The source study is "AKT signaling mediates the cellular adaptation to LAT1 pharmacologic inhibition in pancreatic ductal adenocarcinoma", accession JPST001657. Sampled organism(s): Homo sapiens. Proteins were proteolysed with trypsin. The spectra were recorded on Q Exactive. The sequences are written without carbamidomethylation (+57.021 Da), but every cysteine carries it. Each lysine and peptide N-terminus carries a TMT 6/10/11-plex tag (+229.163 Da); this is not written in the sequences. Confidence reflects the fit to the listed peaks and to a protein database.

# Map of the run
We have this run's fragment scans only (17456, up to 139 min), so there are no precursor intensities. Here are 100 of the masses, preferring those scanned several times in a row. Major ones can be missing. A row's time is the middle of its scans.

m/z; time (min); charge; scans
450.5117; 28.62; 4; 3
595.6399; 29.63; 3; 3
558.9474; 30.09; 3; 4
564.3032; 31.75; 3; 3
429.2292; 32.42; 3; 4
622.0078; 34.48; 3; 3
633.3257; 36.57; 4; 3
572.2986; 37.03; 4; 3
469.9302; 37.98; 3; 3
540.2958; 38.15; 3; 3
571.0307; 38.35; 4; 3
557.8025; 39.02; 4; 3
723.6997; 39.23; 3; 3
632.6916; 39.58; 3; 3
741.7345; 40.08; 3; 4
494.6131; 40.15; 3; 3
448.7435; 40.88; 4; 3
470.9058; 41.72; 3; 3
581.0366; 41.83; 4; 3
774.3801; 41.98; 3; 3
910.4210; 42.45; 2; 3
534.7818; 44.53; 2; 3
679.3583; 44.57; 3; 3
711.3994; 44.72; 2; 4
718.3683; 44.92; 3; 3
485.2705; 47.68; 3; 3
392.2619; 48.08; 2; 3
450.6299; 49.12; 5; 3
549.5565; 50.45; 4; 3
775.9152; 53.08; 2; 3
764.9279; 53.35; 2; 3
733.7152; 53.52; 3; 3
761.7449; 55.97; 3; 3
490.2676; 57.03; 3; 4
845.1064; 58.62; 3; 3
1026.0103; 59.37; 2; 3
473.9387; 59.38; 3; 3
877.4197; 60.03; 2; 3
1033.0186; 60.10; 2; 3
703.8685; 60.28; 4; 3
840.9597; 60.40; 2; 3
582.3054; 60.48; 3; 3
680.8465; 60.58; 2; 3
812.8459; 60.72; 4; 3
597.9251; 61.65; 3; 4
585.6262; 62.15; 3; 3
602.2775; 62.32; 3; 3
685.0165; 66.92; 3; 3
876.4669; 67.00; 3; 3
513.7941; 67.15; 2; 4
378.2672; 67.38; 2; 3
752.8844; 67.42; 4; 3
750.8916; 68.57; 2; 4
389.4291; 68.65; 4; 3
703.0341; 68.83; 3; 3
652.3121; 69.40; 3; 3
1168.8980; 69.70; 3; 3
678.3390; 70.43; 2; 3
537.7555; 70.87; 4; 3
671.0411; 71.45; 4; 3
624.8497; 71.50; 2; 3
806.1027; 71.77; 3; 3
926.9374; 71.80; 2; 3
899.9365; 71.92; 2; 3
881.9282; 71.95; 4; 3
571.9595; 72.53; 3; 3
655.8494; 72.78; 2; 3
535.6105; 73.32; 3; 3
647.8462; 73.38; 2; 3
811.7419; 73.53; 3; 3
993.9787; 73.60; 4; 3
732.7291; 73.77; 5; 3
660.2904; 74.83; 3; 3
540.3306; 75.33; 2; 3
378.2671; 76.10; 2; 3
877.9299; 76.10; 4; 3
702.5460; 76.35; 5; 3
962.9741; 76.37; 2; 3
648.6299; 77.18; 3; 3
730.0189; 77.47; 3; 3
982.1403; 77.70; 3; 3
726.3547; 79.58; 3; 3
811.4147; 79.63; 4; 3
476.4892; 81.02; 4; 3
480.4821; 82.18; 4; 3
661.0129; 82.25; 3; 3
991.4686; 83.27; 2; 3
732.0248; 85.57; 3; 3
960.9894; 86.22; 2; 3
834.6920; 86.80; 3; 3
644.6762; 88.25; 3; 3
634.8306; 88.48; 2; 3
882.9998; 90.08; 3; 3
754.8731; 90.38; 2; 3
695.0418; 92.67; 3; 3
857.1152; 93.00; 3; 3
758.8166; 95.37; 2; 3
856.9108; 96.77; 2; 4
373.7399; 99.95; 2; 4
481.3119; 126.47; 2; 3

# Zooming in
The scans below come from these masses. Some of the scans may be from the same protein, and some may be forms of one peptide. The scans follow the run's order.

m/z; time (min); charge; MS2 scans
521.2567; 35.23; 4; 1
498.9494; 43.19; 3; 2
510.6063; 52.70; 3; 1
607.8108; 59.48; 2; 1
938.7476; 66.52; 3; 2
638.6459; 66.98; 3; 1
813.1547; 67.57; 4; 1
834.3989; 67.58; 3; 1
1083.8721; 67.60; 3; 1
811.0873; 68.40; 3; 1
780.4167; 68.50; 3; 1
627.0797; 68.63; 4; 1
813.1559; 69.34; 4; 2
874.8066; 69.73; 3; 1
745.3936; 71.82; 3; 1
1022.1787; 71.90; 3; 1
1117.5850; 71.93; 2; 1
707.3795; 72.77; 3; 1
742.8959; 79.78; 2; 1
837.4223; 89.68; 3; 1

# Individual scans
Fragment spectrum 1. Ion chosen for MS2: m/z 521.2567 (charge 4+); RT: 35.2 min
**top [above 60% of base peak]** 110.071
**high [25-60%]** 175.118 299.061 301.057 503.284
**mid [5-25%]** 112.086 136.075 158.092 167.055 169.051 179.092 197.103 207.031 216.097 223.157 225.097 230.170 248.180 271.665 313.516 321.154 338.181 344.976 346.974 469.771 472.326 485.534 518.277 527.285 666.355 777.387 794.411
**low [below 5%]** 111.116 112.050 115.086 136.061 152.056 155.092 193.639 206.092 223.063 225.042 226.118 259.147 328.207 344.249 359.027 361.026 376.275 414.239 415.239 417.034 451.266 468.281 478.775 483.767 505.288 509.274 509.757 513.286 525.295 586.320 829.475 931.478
Rank 1: RSS[Phospho]LSSHSHQSQIYR
Estimated confidence: weak, 60%
Could also be: RS[Phospho]SLSSHSHQSQIYR (very weak, 35%)
Ions assigned (best match): imm(H) (110.071) | imm(R-NH3) (112.086) | imm(Y) (136.075) | y1-NH3 (158.092) | y1 (175.118) | b1²⁺ (193.639) | internal-SH-CO (197.103) | internal-QS (216.097) | internal-SH (225.097) | tag ion (230.170) | b3-H3PO4²⁺ (271.665) | y2-NH3 (321.154) | b4-H3PO4²⁺ (328.207) | y2 (338.181) | b6-H3PO4²⁺ (415.239) | y3 (451.266) | b7-H3PO4²⁺ (483.767) | y8²⁺ (509.757) | b8-H3PO4²⁺ (527.285) | y5 (666.355) | y6-NH3 (777.387) | y6 (794.411) | b6-H3PO4 (829.475) | y7 (931.478)

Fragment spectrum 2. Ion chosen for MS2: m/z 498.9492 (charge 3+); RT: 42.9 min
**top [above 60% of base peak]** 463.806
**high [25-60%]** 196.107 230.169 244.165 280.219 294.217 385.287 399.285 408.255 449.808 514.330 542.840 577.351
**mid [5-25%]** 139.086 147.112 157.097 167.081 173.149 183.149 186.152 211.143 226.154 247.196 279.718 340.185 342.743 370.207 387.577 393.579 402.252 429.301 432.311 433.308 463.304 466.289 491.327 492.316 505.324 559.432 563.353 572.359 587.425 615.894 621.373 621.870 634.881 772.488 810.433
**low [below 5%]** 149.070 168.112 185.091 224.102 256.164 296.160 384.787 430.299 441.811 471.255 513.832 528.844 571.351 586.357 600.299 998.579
Rank 1: no peptide assigned

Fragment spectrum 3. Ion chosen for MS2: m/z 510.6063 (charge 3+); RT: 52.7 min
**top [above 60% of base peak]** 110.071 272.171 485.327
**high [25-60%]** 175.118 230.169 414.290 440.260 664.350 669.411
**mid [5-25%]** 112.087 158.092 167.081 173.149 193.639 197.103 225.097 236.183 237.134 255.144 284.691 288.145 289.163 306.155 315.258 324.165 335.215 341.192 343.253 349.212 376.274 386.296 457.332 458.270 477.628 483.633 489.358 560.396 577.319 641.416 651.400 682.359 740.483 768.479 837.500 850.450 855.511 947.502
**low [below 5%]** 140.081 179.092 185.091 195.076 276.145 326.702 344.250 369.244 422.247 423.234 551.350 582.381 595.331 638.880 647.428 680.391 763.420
Rank 1: LAAPSVSHVS[Phospho]PR
Estimated confidence: very strong, 99%
Could also be: none close
Ions assigned: imm(H) (110.071) | imm(R-NH3) (112.087) | y1-NH3 (158.092) | internal-PS-H2O (167.081) | y1 (175.118) | internal-PS (185.091) | internal-SH-CO (197.103) | internal-SH (225.097) | tag ion (230.169) | internal-HV (237.134) | y2-NH3 (255.144) | y2 (272.171) | y5-H3PO4²⁺ (289.163) | internal-VSH-H2O (306.155) | a1 (315.258) | internal-VSH (324.165) | y3-H3PO4 (341.192) | b1 (343.253) | a2 (386.296) | b2 (414.290) | internal-VSHV (423.234) | y4-H3PO4 (440.260) | a3 (457.332) | b3 (485.327) | y5-H3PO4 (577.319) | b4 (582.381) | a5 (641.416) | b5-H2O (651.400) | y6-H3PO4 (664.350) | b5 (669.411) | a6 (740.483) | y7-H3PO4 (763.420) | b6 (768.479) | b7-H2O (837.500) | y8-H3PO4 (850.450) | b7 (855.511) | y9-H3PO4 (947.502)

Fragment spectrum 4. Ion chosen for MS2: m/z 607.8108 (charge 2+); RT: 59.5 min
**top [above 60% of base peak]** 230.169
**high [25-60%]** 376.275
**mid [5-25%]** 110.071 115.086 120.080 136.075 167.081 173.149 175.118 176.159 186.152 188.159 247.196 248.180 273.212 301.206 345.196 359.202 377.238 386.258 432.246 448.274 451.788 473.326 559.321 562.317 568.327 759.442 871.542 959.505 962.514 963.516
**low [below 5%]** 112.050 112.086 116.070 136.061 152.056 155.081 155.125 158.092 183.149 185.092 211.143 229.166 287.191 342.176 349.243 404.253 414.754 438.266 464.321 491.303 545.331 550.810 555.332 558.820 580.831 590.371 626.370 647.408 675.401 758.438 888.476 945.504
Rank 1: FANLT[Phospho]PSR
Estimated confidence: very strong, 99%
Could also be: none close
Ions assigned: imm(R-NH3) (112.086) | imm(F) (120.080) | y1-NH3 (158.092) | y1 (175.118) | tag ion (230.169) | y3-NH3 (342.176) | a1 (349.243) | y3 (359.202) | b1 (377.238) | b2 (448.274) | parent-H3PO4²⁺ (558.820) | b3 (562.317) | a4 (647.408) | b4 (675.401) | b5-H3PO4 (758.438)
Likely co-fragmented peptide: DPLAVDK (2+), giving y1 (376.275) | y2 (491.303) | b3 (555.332) | y3 (590.371) | b4 (626.370) | y6 (871.542)

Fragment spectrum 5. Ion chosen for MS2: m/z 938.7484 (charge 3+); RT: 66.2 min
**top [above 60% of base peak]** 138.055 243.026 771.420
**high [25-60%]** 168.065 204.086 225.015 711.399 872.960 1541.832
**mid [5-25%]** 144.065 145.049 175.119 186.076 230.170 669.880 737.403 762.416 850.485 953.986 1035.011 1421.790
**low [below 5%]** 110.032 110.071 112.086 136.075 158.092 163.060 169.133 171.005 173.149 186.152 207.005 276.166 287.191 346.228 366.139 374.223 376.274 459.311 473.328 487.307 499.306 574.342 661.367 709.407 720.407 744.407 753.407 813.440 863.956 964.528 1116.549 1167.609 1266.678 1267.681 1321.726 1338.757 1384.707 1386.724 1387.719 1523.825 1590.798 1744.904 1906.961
Rank 1: no reliable match

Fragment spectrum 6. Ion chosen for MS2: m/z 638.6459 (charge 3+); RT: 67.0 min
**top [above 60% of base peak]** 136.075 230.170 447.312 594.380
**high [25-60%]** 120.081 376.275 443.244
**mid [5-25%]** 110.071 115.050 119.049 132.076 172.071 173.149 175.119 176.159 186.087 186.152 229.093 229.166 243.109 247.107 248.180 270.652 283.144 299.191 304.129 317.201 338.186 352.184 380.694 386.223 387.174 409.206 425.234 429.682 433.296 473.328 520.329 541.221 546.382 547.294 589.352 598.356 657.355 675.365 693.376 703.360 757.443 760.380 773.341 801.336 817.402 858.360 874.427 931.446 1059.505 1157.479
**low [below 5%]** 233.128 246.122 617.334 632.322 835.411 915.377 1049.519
Rank 1: unassigned

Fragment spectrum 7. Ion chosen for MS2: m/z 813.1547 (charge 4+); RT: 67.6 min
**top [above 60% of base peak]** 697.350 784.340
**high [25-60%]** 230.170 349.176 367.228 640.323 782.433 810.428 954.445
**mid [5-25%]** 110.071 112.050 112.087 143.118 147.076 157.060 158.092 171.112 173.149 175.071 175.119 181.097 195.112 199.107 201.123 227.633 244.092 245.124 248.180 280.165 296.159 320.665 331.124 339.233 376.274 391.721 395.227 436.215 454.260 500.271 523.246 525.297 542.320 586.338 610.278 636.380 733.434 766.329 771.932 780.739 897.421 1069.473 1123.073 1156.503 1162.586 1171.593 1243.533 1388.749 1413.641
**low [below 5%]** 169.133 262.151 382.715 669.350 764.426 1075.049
Rank 1: HSADGIPPTVLRS[Phospho]PVGLSSDGISSSSSSSR
Estimated confidence: moderate, 70%
Could also be: HSADGIPPT[Phospho]VLRSPVGLSSDGISSSSSSSR (very weak, 25%)
Ions assigned (best match): imm(H) (110.071) | imm(R-NH3) (112.087) | internal-GI-CO (143.118) | internal-SS-CO (147.076) | internal-SS-H2O (157.060) | y1-NH3 (158.092) | internal-GI (171.112) | internal-SS (175.071) | y1 (175.119) | internal-PT-H2O (181.097) | internal-PP (195.112) | internal-PT (199.107) | internal-TV (201.123) | b2²⁺ (227.633) | tag ion (230.170) | internal-ADG (244.092) | y2-NH3 (245.124) | y2 (262.151) | internal-PPT (296.159) | b4²⁺ (320.665) | internal-SADG (331.124) | a1 (339.233) | b5²⁺ (349.176) | b1 (367.228) | internal-PPTV (395.227) | y4 (436.215) | b2 (454.260) | y5 (523.246) | b3 (525.297) | y6 (610.278) | b4 (640.323) | a5 (669.350) | b5 (697.350) | y8-H2O (766.329) | b13-H3PO4²⁺ (771.932) | a6 (782.433) | y8 (784.340) | b6 (810.428) | y9 (897.421) | y10 (954.445) | y11 (1069.473) | y23-H3PO4²⁺ (1123.073) | y12 (1156.503) | y24-H3PO4²⁺ (1171.593) | y13 (1243.533) | y15 (1413.641)

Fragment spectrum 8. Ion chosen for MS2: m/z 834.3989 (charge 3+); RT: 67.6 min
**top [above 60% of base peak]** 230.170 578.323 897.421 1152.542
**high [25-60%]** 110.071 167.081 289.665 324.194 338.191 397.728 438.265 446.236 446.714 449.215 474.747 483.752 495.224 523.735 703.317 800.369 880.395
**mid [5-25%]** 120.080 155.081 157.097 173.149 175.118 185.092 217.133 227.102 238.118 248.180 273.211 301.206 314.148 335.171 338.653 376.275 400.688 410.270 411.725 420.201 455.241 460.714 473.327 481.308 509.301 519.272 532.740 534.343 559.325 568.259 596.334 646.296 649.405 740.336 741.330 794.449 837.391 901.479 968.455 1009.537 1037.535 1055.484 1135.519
Rank 1: AHAS[Phospho]PFSGALTPSAPPGPEMNR
Estimated confidence: very strong, 99%
Could also be: none close
Ions assigned: imm(H) (110.071) | imm(F) (120.080) | internal-PG (155.081) | internal-PS-CO (157.097) | internal-PS-H2O (167.081) | y1 (175.118) | internal-PS (185.092) | internal-PE (227.102) | tag ion (230.170) | a1 (273.211) | b4-H3PO4²⁺ (289.665) | b1 (301.206) | b5-H3PO4²⁺ (338.191) | b4²⁺ (338.653) | y7²⁺ (400.688) | a2 (410.270) | b6-H3PO4²⁺ (411.725) | y3 (420.201) | b2 (438.265) | y8²⁺ (449.215) | b7-H3PO4²⁺ (455.241) | b6²⁺ (460.714) | a3 (481.308) | b8-H3PO4²⁺ (483.752) | b7-H2O²⁺ (495.224) | b3 (509.301) | b9-H3PO4²⁺ (519.272) | b8-H2O²⁺ (523.735) | b8²⁺ (532.740) | b9²⁺ (568.259) | b4-H3PO4 (578.323) | y5 (646.296) | y6 (703.317) | y7 (800.369) | y8-NH3 (880.395) | y8 (897.421) | y9 (968.455) | b9-H3PO4 (1037.535) | y10 (1055.484) | b9 (1135.519) | y11 (1152.542)

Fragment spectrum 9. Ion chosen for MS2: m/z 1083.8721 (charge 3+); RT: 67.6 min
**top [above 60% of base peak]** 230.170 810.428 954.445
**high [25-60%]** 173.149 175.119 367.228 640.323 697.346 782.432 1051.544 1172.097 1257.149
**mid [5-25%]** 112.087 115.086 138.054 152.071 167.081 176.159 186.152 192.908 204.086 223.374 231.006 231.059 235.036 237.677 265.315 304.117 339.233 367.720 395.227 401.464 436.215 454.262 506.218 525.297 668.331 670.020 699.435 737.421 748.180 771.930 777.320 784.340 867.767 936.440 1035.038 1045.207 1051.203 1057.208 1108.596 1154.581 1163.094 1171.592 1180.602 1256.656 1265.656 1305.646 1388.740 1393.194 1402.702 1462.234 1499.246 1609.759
Rank 1: HSADGIPPTVLRS[Phospho]PVGLSSDGISSSSSSSR
Estimated confidence: strong, 90%
Could also be: none close
Ions assigned: imm(R-NH3) (112.087) | y1 (175.119) | tag ion (230.170) | a1 (339.233) | b1 (367.228) | internal-PPTV (395.227) | y4 (436.215) | b2 (454.262) | y5-NH3 (506.218) | b3 (525.297) | b4 (640.323) | b5 (697.346) | b12²⁺ (737.421) | b13-H3PO4²⁺ (771.930) | a6 (782.432) | y8 (784.340) | b6 (810.428) | y10-H2O (936.440) | y10 (954.445) | parent-H3PO4³⁺ (1051.203) | parent-H3PO4³⁺ 13C (1051.544) | y24-H3PO4²⁺ (1171.592) | y26-H3PO4²⁺ (1256.656) | y26-H3PO4²⁺ 13C (1257.149) | y26²⁺ (1305.646) | y29-H3PO4²⁺ (1393.194) | y17 (1609.759)

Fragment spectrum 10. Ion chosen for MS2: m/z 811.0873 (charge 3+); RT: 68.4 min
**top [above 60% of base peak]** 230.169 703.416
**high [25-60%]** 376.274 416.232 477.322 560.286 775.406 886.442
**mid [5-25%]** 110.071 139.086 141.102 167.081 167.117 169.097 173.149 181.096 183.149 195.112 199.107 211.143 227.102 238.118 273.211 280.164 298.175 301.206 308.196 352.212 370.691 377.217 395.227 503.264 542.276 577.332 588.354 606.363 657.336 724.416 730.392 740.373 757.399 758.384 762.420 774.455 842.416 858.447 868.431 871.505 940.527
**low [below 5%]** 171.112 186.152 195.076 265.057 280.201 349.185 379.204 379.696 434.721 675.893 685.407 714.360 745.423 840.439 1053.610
Rank 1: ADSGPTQPPLSLS[Phospho]PAPETK
Estimated confidence: strong, 95%
Could also be: none close
Ions assigned: internal-PA-CO (141.102) | internal-PP-CO (167.117) | internal-PA (169.097) | internal-PT-CO (171.112) | internal-PT-H2O (181.096) | internal-PL-CO (183.149) | internal-PP (195.112) | internal-PT (199.107) | internal-PL (211.143) | internal-PE (227.102) | tag ion (230.169) | internal-S[Phospho]P (265.057) | a1 (273.211) | internal-PLS-H2O (280.164) | internal-PLS (298.175) | b1 (301.206) | internal-PPL (308.196) | y4²⁺ (352.212) | y1 (376.274) | internal-PPLS (395.227) | b2 (416.232) | y2 (477.322) | b3 (503.264) | b4-H2O (542.276) | b4 (560.286) | y3-H2O (588.354) | y3 (606.363) | b5 (657.336) | y11-H3PO4²⁺ (675.893) | y4-H2O (685.407) | y4 (703.416) | y12-H3PO4²⁺ (724.416) | a6 (730.392) | b6-H2O (740.373) | b6 (758.384) | y5 (774.455) | a7 (858.447) | b7-H2O (868.431) | y6 (871.505) | b7 (886.442) | y7-H3PO4 (940.527) | y8-H3PO4 (1053.610)

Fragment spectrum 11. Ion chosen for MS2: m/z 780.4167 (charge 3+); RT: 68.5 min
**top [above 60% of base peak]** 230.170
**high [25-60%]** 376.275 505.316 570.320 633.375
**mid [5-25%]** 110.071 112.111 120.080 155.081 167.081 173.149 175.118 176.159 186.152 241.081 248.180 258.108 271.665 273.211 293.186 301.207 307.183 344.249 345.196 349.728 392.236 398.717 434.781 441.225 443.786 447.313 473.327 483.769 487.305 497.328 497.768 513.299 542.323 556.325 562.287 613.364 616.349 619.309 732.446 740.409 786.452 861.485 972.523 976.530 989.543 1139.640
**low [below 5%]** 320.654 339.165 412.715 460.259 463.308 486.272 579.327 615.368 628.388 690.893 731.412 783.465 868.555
Rank 1: RSS[Phospho]AIGIENIQEVQEK
Estimated confidence: moderate, 70%
Could also be: RS[Phospho]SAIGIENIQEVQEK (very weak, 30%)
Ions assigned (best match): tag ion (230.170) | internal-QE (258.108) | b3-H3PO4²⁺ (271.665) | b4-H3PO4²⁺ (307.183) | b3²⁺ (320.654) | y1 (376.275) | b6-H3PO4²⁺ (392.236) | b5²⁺ (412.715) | b6²⁺ (441.225) | y6-H2O²⁺ (486.272) | y2-H2O (487.305) | b7²⁺ (497.768) | y2 (505.316) | b8-H3PO4²⁺ (513.299) | b3-H3PO4 (542.323) | b8²⁺ (562.287) | b9-H3PO4²⁺ (570.320) | b4-H3PO4 (613.364) | y3-H2O (615.368) | y3-NH3 (616.349) | b9²⁺ (619.309) | y3 (633.375) | b11-H3PO4²⁺ (690.893) | y4 (732.446) | b6-H3PO4 (783.465) | y5 (861.485) | y6-NH3 (972.523) | y6 (989.543) | b9-H3PO4 (1139.640)

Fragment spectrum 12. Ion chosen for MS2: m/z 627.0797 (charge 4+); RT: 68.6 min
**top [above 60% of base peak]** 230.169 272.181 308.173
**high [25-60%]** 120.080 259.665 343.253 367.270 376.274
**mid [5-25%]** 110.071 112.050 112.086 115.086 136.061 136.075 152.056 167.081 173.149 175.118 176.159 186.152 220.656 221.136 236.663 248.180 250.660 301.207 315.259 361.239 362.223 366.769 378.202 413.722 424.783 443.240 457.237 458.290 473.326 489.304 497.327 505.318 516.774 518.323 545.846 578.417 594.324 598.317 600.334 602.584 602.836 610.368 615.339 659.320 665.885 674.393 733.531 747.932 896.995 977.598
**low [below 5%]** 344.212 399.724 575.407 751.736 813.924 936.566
Rank 1: NRN[Deamidated]AS[Phospho]ASFQELEDKK
Estimated confidence: strong, 90%
Could also be: none close
Ions assigned: imm(R-NH3) (112.086) | imm(F) (120.080) | tag ion (230.169) | b2²⁺ (250.660) | b3²⁺ (308.173) | b1 (344.212) | y2²⁺ (367.270) | y1 (376.274) | b5-H3PO4²⁺ (378.202) | b6-H3PO4²⁺ (413.722) | y3²⁺ (424.783) | b7-H3PO4²⁺ (457.237) | y4²⁺ (489.304) | y5²⁺ (545.846) | b3-NH3 (598.317) | parent-H3PO4⁴⁺ (602.584) | parent-H3PO4⁴⁺ 13C (602.836) | y6²⁺ (610.368) | b3 (615.339) | b10-H3PO4²⁺ (659.320) | y7-NH3²⁺ (665.885) | y7²⁺ (674.393) | y2 (733.531) | y8²⁺ (747.932) | y12-H3PO4²⁺ (896.995) | y4 (977.598)

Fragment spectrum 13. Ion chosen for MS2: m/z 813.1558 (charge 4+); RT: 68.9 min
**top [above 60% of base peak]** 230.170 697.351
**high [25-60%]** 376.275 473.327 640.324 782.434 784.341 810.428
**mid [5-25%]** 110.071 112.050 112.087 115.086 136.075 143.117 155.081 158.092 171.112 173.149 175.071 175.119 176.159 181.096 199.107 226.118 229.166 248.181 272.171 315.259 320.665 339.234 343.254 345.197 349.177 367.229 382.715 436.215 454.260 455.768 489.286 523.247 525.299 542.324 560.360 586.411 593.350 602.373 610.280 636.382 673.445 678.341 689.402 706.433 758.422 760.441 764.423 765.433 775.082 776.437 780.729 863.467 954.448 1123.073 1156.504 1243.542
The same neutral mass as scan 9, at another charge. Shared peaks include scan 9's b3, b4, b5, b6, y1, y4, y8 and y10.
Rank 1: HSADGIPPTVLRS[Phospho]PVGLSSDGISSSSSSSR
Estimated confidence: moderate, 70%
Could also be: HSADGIPPT[Phospho]VLRSPVGLSSDGISSSSSSSR (very weak, 25%)
Ions assigned (best match): imm(H) (110.071) | imm(R-NH3) (112.087) | internal-GI-CO (143.117) | y1-NH3 (158.092) | internal-GI (171.112) | internal-SS (175.071) | y1 (175.119) | internal-PT-H2O (181.096) | internal-PT (199.107) | tag ion (230.170) | b4²⁺ (320.665) | a1 (339.234) | b1 (367.229) | y4 (436.215) | b2 (454.260) | y5 (523.247) | b3 (525.299) | y6 (610.280) | b4 (640.324) | b5 (697.351) | a6 (782.434) | y8 (784.341) | b6 (810.428) | y10 (954.448) | y23-H3PO4²⁺ (1123.073) | y12 (1156.504) | y13 (1243.542)

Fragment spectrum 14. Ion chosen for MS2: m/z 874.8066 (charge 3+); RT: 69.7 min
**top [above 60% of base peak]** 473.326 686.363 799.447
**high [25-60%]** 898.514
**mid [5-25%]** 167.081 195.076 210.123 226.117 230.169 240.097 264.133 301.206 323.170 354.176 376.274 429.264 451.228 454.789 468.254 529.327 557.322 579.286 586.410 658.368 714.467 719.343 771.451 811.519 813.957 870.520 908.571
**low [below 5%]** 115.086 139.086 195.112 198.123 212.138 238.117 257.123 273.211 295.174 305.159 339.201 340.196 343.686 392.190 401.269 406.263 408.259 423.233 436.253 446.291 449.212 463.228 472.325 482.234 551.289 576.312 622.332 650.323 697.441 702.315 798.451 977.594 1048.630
Rank 1: AQQELVPPQQQAS[Phospho]PPQLPK
Estimated confidence: very strong, 99%
Could also be: none close
Ions assigned: internal-PP (195.112) | internal-PQ-CO (198.123) | internal-PQ (226.117) | tag ion (230.169) | internal-QQ (257.123) | a1 (273.211) | b1 (301.206) | internal-PPQ (323.170) | internal-PQL (339.201) | internal-PQQ (354.176) | y1 (376.274) | a2 (401.269) | y5²⁺ (406.263) | b2 (429.264) | internal-PPQL (436.253) | internal-PPQQ (451.228) | y6²⁺ (454.789) | y2 (473.326) | internal-PQQQ (482.234) | a3 (529.327) | b3 (557.322) | internal-PPQQQ (579.286) | y3 (586.410) | internal-PPQQQA (650.323) | a4 (658.368) | b4 (686.363) | y4-NH3 (697.441) | y4 (714.467) | a5 (771.451) | b5 (799.447) | y5 (811.519) | y13-H3PO4²⁺ (813.957) | a6 (870.520) | b6 (898.514) | y6 (908.571) | y7-H3PO4 (977.594) | y8-H3PO4 (1048.630)

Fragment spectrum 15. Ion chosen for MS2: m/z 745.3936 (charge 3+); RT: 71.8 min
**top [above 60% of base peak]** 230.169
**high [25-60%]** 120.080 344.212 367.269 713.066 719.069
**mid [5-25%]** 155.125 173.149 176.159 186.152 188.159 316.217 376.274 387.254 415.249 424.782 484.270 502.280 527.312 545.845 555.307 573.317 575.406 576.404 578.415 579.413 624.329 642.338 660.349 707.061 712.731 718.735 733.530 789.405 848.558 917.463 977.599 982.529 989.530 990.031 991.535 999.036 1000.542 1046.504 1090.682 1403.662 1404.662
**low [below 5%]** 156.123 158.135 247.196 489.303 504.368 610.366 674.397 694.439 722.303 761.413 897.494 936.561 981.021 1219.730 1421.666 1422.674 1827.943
Relative to scan 12, the neutral mass is about 271.13 Da lighter. The peaks in common include that scan's y2, y2²⁺, y3²⁺, y4, y4²⁺, y5²⁺, y6²⁺ and y7²⁺.
Rank 1: NASAS[Phospho]FQELEDKK
Estimated confidence: strong, 95%
Could also be: none close
Ions assigned: imm(F) (120.080) | tag ion (230.169) | a1 (316.217) | b1 (344.212) | y2²⁺ (367.269) | y1 (376.274) | a2 (387.254) | b2 (415.249) | y3²⁺ (424.782) | b3-H2O (484.270) | y4²⁺ (489.303) | b3 (502.280) | y5²⁺ (545.845) | b4-H2O (555.307) | b4 (573.317) | y6²⁺ (610.366) | b5-H3PO4 (642.338) | y7²⁺ (674.397) | parent-H3PO4³⁺ (712.731) | parent-H3PO4³⁺ 13C (713.066) | b5-H2O (722.303) | y2 (733.530) | b6-H3PO4 (789.405) | y3 (848.558) | b7-H3PO4 (917.463) | y4 (977.599) | b8-H3PO4 (1046.504) | y5 (1090.682) | y6 (1219.730) | b11-H3PO4 (1403.662) | b11-H3PO4 13C (1404.662)

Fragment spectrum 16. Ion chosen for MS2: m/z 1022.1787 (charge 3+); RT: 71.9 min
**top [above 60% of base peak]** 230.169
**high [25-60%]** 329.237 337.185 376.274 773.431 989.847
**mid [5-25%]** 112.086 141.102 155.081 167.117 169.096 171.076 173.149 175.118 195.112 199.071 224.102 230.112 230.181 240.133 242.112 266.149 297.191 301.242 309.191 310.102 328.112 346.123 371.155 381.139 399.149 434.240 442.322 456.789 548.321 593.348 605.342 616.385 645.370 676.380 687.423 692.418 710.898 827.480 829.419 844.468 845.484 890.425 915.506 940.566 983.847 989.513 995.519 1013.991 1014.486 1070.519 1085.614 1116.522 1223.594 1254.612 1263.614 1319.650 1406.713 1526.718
Rank 1: VLSSAAS[Phospho]LPGSELPSSRPEGSQGGELSR
Estimated confidence: moderate, 80%
Could also be: VLSSAASLPGS[Phospho]ELPSSRPEGSQGGELSR (very weak, 5%)
Ions assigned (best match): imm(R-NH3) (112.086) | y1 (175.118) | internal-PGS-H2O (224.102) | internal-SAA (230.112) | tag ion (230.169) | internal-PGS (242.112) | a1 (301.242) | b1 (329.237) | internal-PGSE (371.155) | b2 (442.322) | b4 (616.385) | b5 (687.423) | b7-H3PO4 (827.480) | y9 (890.425) | b8-H3PO4 (940.566) | parent-H3PO4³⁺ (989.513) | parent-H3PO4³⁺ 13C (989.847) | y20²⁺ (1013.991) | y20²⁺ 13C (1014.486) | y11 (1116.522) | y12-H2O (1254.612) | y27-H3PO4²⁺ (1319.650) | y15-NH3 (1526.718)

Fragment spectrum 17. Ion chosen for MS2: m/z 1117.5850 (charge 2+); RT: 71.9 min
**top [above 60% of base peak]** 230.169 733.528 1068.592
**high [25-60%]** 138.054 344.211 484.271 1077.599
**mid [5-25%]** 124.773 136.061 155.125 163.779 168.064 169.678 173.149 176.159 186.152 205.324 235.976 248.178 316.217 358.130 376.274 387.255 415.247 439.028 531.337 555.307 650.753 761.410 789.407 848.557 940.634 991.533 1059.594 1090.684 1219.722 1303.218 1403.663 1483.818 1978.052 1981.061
Same neutral mass as scan 15, at another charge and at about the same time. A modification may sit on another residue here, which would move the fragments between the two sites. Recurring here: scan 15's b1, b2, y1, y2, y3, y5 and y6.
Rank 1: NAS[Phospho]ASFQELEDKK
Estimated confidence: strong, 95%
Could also be: none close
Ions assigned: tag ion (230.169) | a1 (316.217) | b1 (344.211) | y1 (376.274) | a2 (387.255) | b2 (415.247) | b3-H3PO4 (484.271) | b4-H3PO4 (555.307) | y2 (733.528) | b6-H3PO4 (789.407) | y3 (848.557) | parent-H3PO4²⁺ (1068.592) | y5 (1090.684) | y6 (1219.722) | b11-H3PO4 (1403.663)

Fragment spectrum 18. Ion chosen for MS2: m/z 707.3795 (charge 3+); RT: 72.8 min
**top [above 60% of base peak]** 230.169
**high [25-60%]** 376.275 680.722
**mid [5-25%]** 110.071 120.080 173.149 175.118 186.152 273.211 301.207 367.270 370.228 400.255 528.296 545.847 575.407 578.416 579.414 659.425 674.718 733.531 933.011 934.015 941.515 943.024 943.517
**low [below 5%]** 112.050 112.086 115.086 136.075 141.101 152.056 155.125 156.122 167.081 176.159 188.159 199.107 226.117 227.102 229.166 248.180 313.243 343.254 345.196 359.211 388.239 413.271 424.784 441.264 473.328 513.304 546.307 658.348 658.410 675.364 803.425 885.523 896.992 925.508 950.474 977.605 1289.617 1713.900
Compared with scan 17, this peptide measures about 114.04 Da lighter. Recurring here: scan 17's y1 and y2. Moved by the same mass: that scan's b2 to 301.207 (b1 here).
Rank 1: ASAS[Phospho]FQELEDKK
Estimated confidence: moderate, 75%
Could also be: AS[Phospho]ASFQELEDKK (very weak, 25%)
Ions assigned (best match): imm(F) (120.080) | tag ion (230.169) | a1 (273.211) | b1 (301.207) | y2²⁺ (367.270) | b2-H2O (370.228) | y1 (376.275) | b2 (388.239) | y3²⁺ (424.784) | b3-H2O (441.264) | b4-H3PO4 (528.296) | y5²⁺ (545.847) | parent-H3PO4³⁺ (674.718) | b5-H3PO4 (675.364) | y2 (733.531) | b6-H3PO4 (803.425) | y4 (977.605) | b10-H3PO4 (1289.617)

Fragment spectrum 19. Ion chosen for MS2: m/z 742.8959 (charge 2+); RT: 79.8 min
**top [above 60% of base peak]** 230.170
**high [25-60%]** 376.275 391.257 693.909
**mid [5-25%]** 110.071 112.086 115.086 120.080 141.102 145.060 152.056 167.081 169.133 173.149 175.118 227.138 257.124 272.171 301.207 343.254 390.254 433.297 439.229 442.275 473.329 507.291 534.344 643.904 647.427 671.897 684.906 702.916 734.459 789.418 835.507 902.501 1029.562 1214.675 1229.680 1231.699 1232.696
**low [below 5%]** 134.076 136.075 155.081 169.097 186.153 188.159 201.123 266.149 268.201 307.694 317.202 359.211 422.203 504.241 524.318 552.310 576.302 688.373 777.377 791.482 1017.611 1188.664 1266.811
Rank 1: HNARY[Phospho]TGK
Estimated confidence: weak, 50%
Could also be: none close
Ions assigned: imm(H) (110.071) | imm(R-NH3) (112.086) | imm(Y) (136.075) | tag ion (230.170) | y1 (376.275) | y2 (433.297) | a3 (524.318) | y3 (534.344) | b3 (552.310) | parent-H3PO4²⁺ (693.909) | y4 (777.377)

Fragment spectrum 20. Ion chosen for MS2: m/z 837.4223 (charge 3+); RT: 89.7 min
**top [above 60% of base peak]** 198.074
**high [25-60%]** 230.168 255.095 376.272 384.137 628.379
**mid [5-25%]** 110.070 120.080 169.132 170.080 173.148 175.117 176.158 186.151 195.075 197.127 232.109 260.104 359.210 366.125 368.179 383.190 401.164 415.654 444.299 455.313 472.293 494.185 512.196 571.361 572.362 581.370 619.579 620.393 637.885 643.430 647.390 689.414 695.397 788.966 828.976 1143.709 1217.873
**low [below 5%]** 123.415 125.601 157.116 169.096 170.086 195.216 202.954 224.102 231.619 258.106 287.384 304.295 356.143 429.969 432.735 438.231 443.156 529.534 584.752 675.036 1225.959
Rank 1: no confident match

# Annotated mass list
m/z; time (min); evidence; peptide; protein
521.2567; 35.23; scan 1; RSS[Phospho]LSSHSHQSQIYR (site uncertain); SEC16A
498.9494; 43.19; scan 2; no label; -
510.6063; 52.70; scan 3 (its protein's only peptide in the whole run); LAAPSVSHVS[Phospho]PR; ATRIP (rests on one peptide)
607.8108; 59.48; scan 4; FANLT[Phospho]PSR; SEC16A
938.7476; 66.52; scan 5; no label; -
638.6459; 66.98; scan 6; no label; -
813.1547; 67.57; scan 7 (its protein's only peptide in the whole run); HSADGIPPTVLRS[Phospho]PVGLSSDGISSSSSSSR (site uncertain); CCNT2 (rests on one peptide)
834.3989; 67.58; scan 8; AHAS[Phospho]PFSGALTPSAPPGPEMNR; SEC16A
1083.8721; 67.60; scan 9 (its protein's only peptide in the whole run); HSADGIPPTVLRS[Phospho]PVGLSSDGISSSSSSSR; CCNT2 (rests on one peptide)
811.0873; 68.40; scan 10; ADSGPTQPPLSLS[Phospho]PAPETK; SEC16A
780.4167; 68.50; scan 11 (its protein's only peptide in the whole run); RSS[Phospho]AIGIENIQEVQEK (site uncertain); RAP1GAP (rests on one peptide)
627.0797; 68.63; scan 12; NRN[Deamidated]AS[Phospho]ASFQELEDKK; DNAJC2
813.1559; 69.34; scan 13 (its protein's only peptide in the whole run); HSADGIPPTVLRS[Phospho]PVGLSSDGISSSSSSSR (site uncertain); CCNT2 (rests on one peptide)
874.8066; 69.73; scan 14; AQQELVPPQQQAS[Phospho]PPQLPK; SEC16A
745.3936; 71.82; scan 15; NASAS[Phospho]FQELEDKK; DNAJC2
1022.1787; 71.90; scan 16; VLSSAAS[Phospho]LPGSELPSSRPEGSQGGELSR (site uncertain); SEC16A
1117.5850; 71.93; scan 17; NAS[Phospho]ASFQELEDKK; DNAJC2
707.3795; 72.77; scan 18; ASAS[Phospho]FQELEDKK (site uncertain); DNAJC2
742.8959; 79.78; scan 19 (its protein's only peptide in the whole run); HNARY[Phospho]TGK (only a guess); ZNF735, if the peptide is right (rests on one peptide)
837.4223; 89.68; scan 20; no label; -

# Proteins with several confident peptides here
- Scans 1, 4, 8, 10, 14 and 16: 6 peptides of Protein transport protein Sec16A (SEC16A, O15027). These scans cover residues 119-140, 1057-1075, 1367-1381, 2050-2057, 2071-2089 and 2265-2292 of its 2357 residues.
- Scans 12, 15, 17 and 18: 3 peptides of DnaJ homolog subfamily C member 2 (DNAJC2, Q99543). These scans cover residues 43-57 of its 621 residues.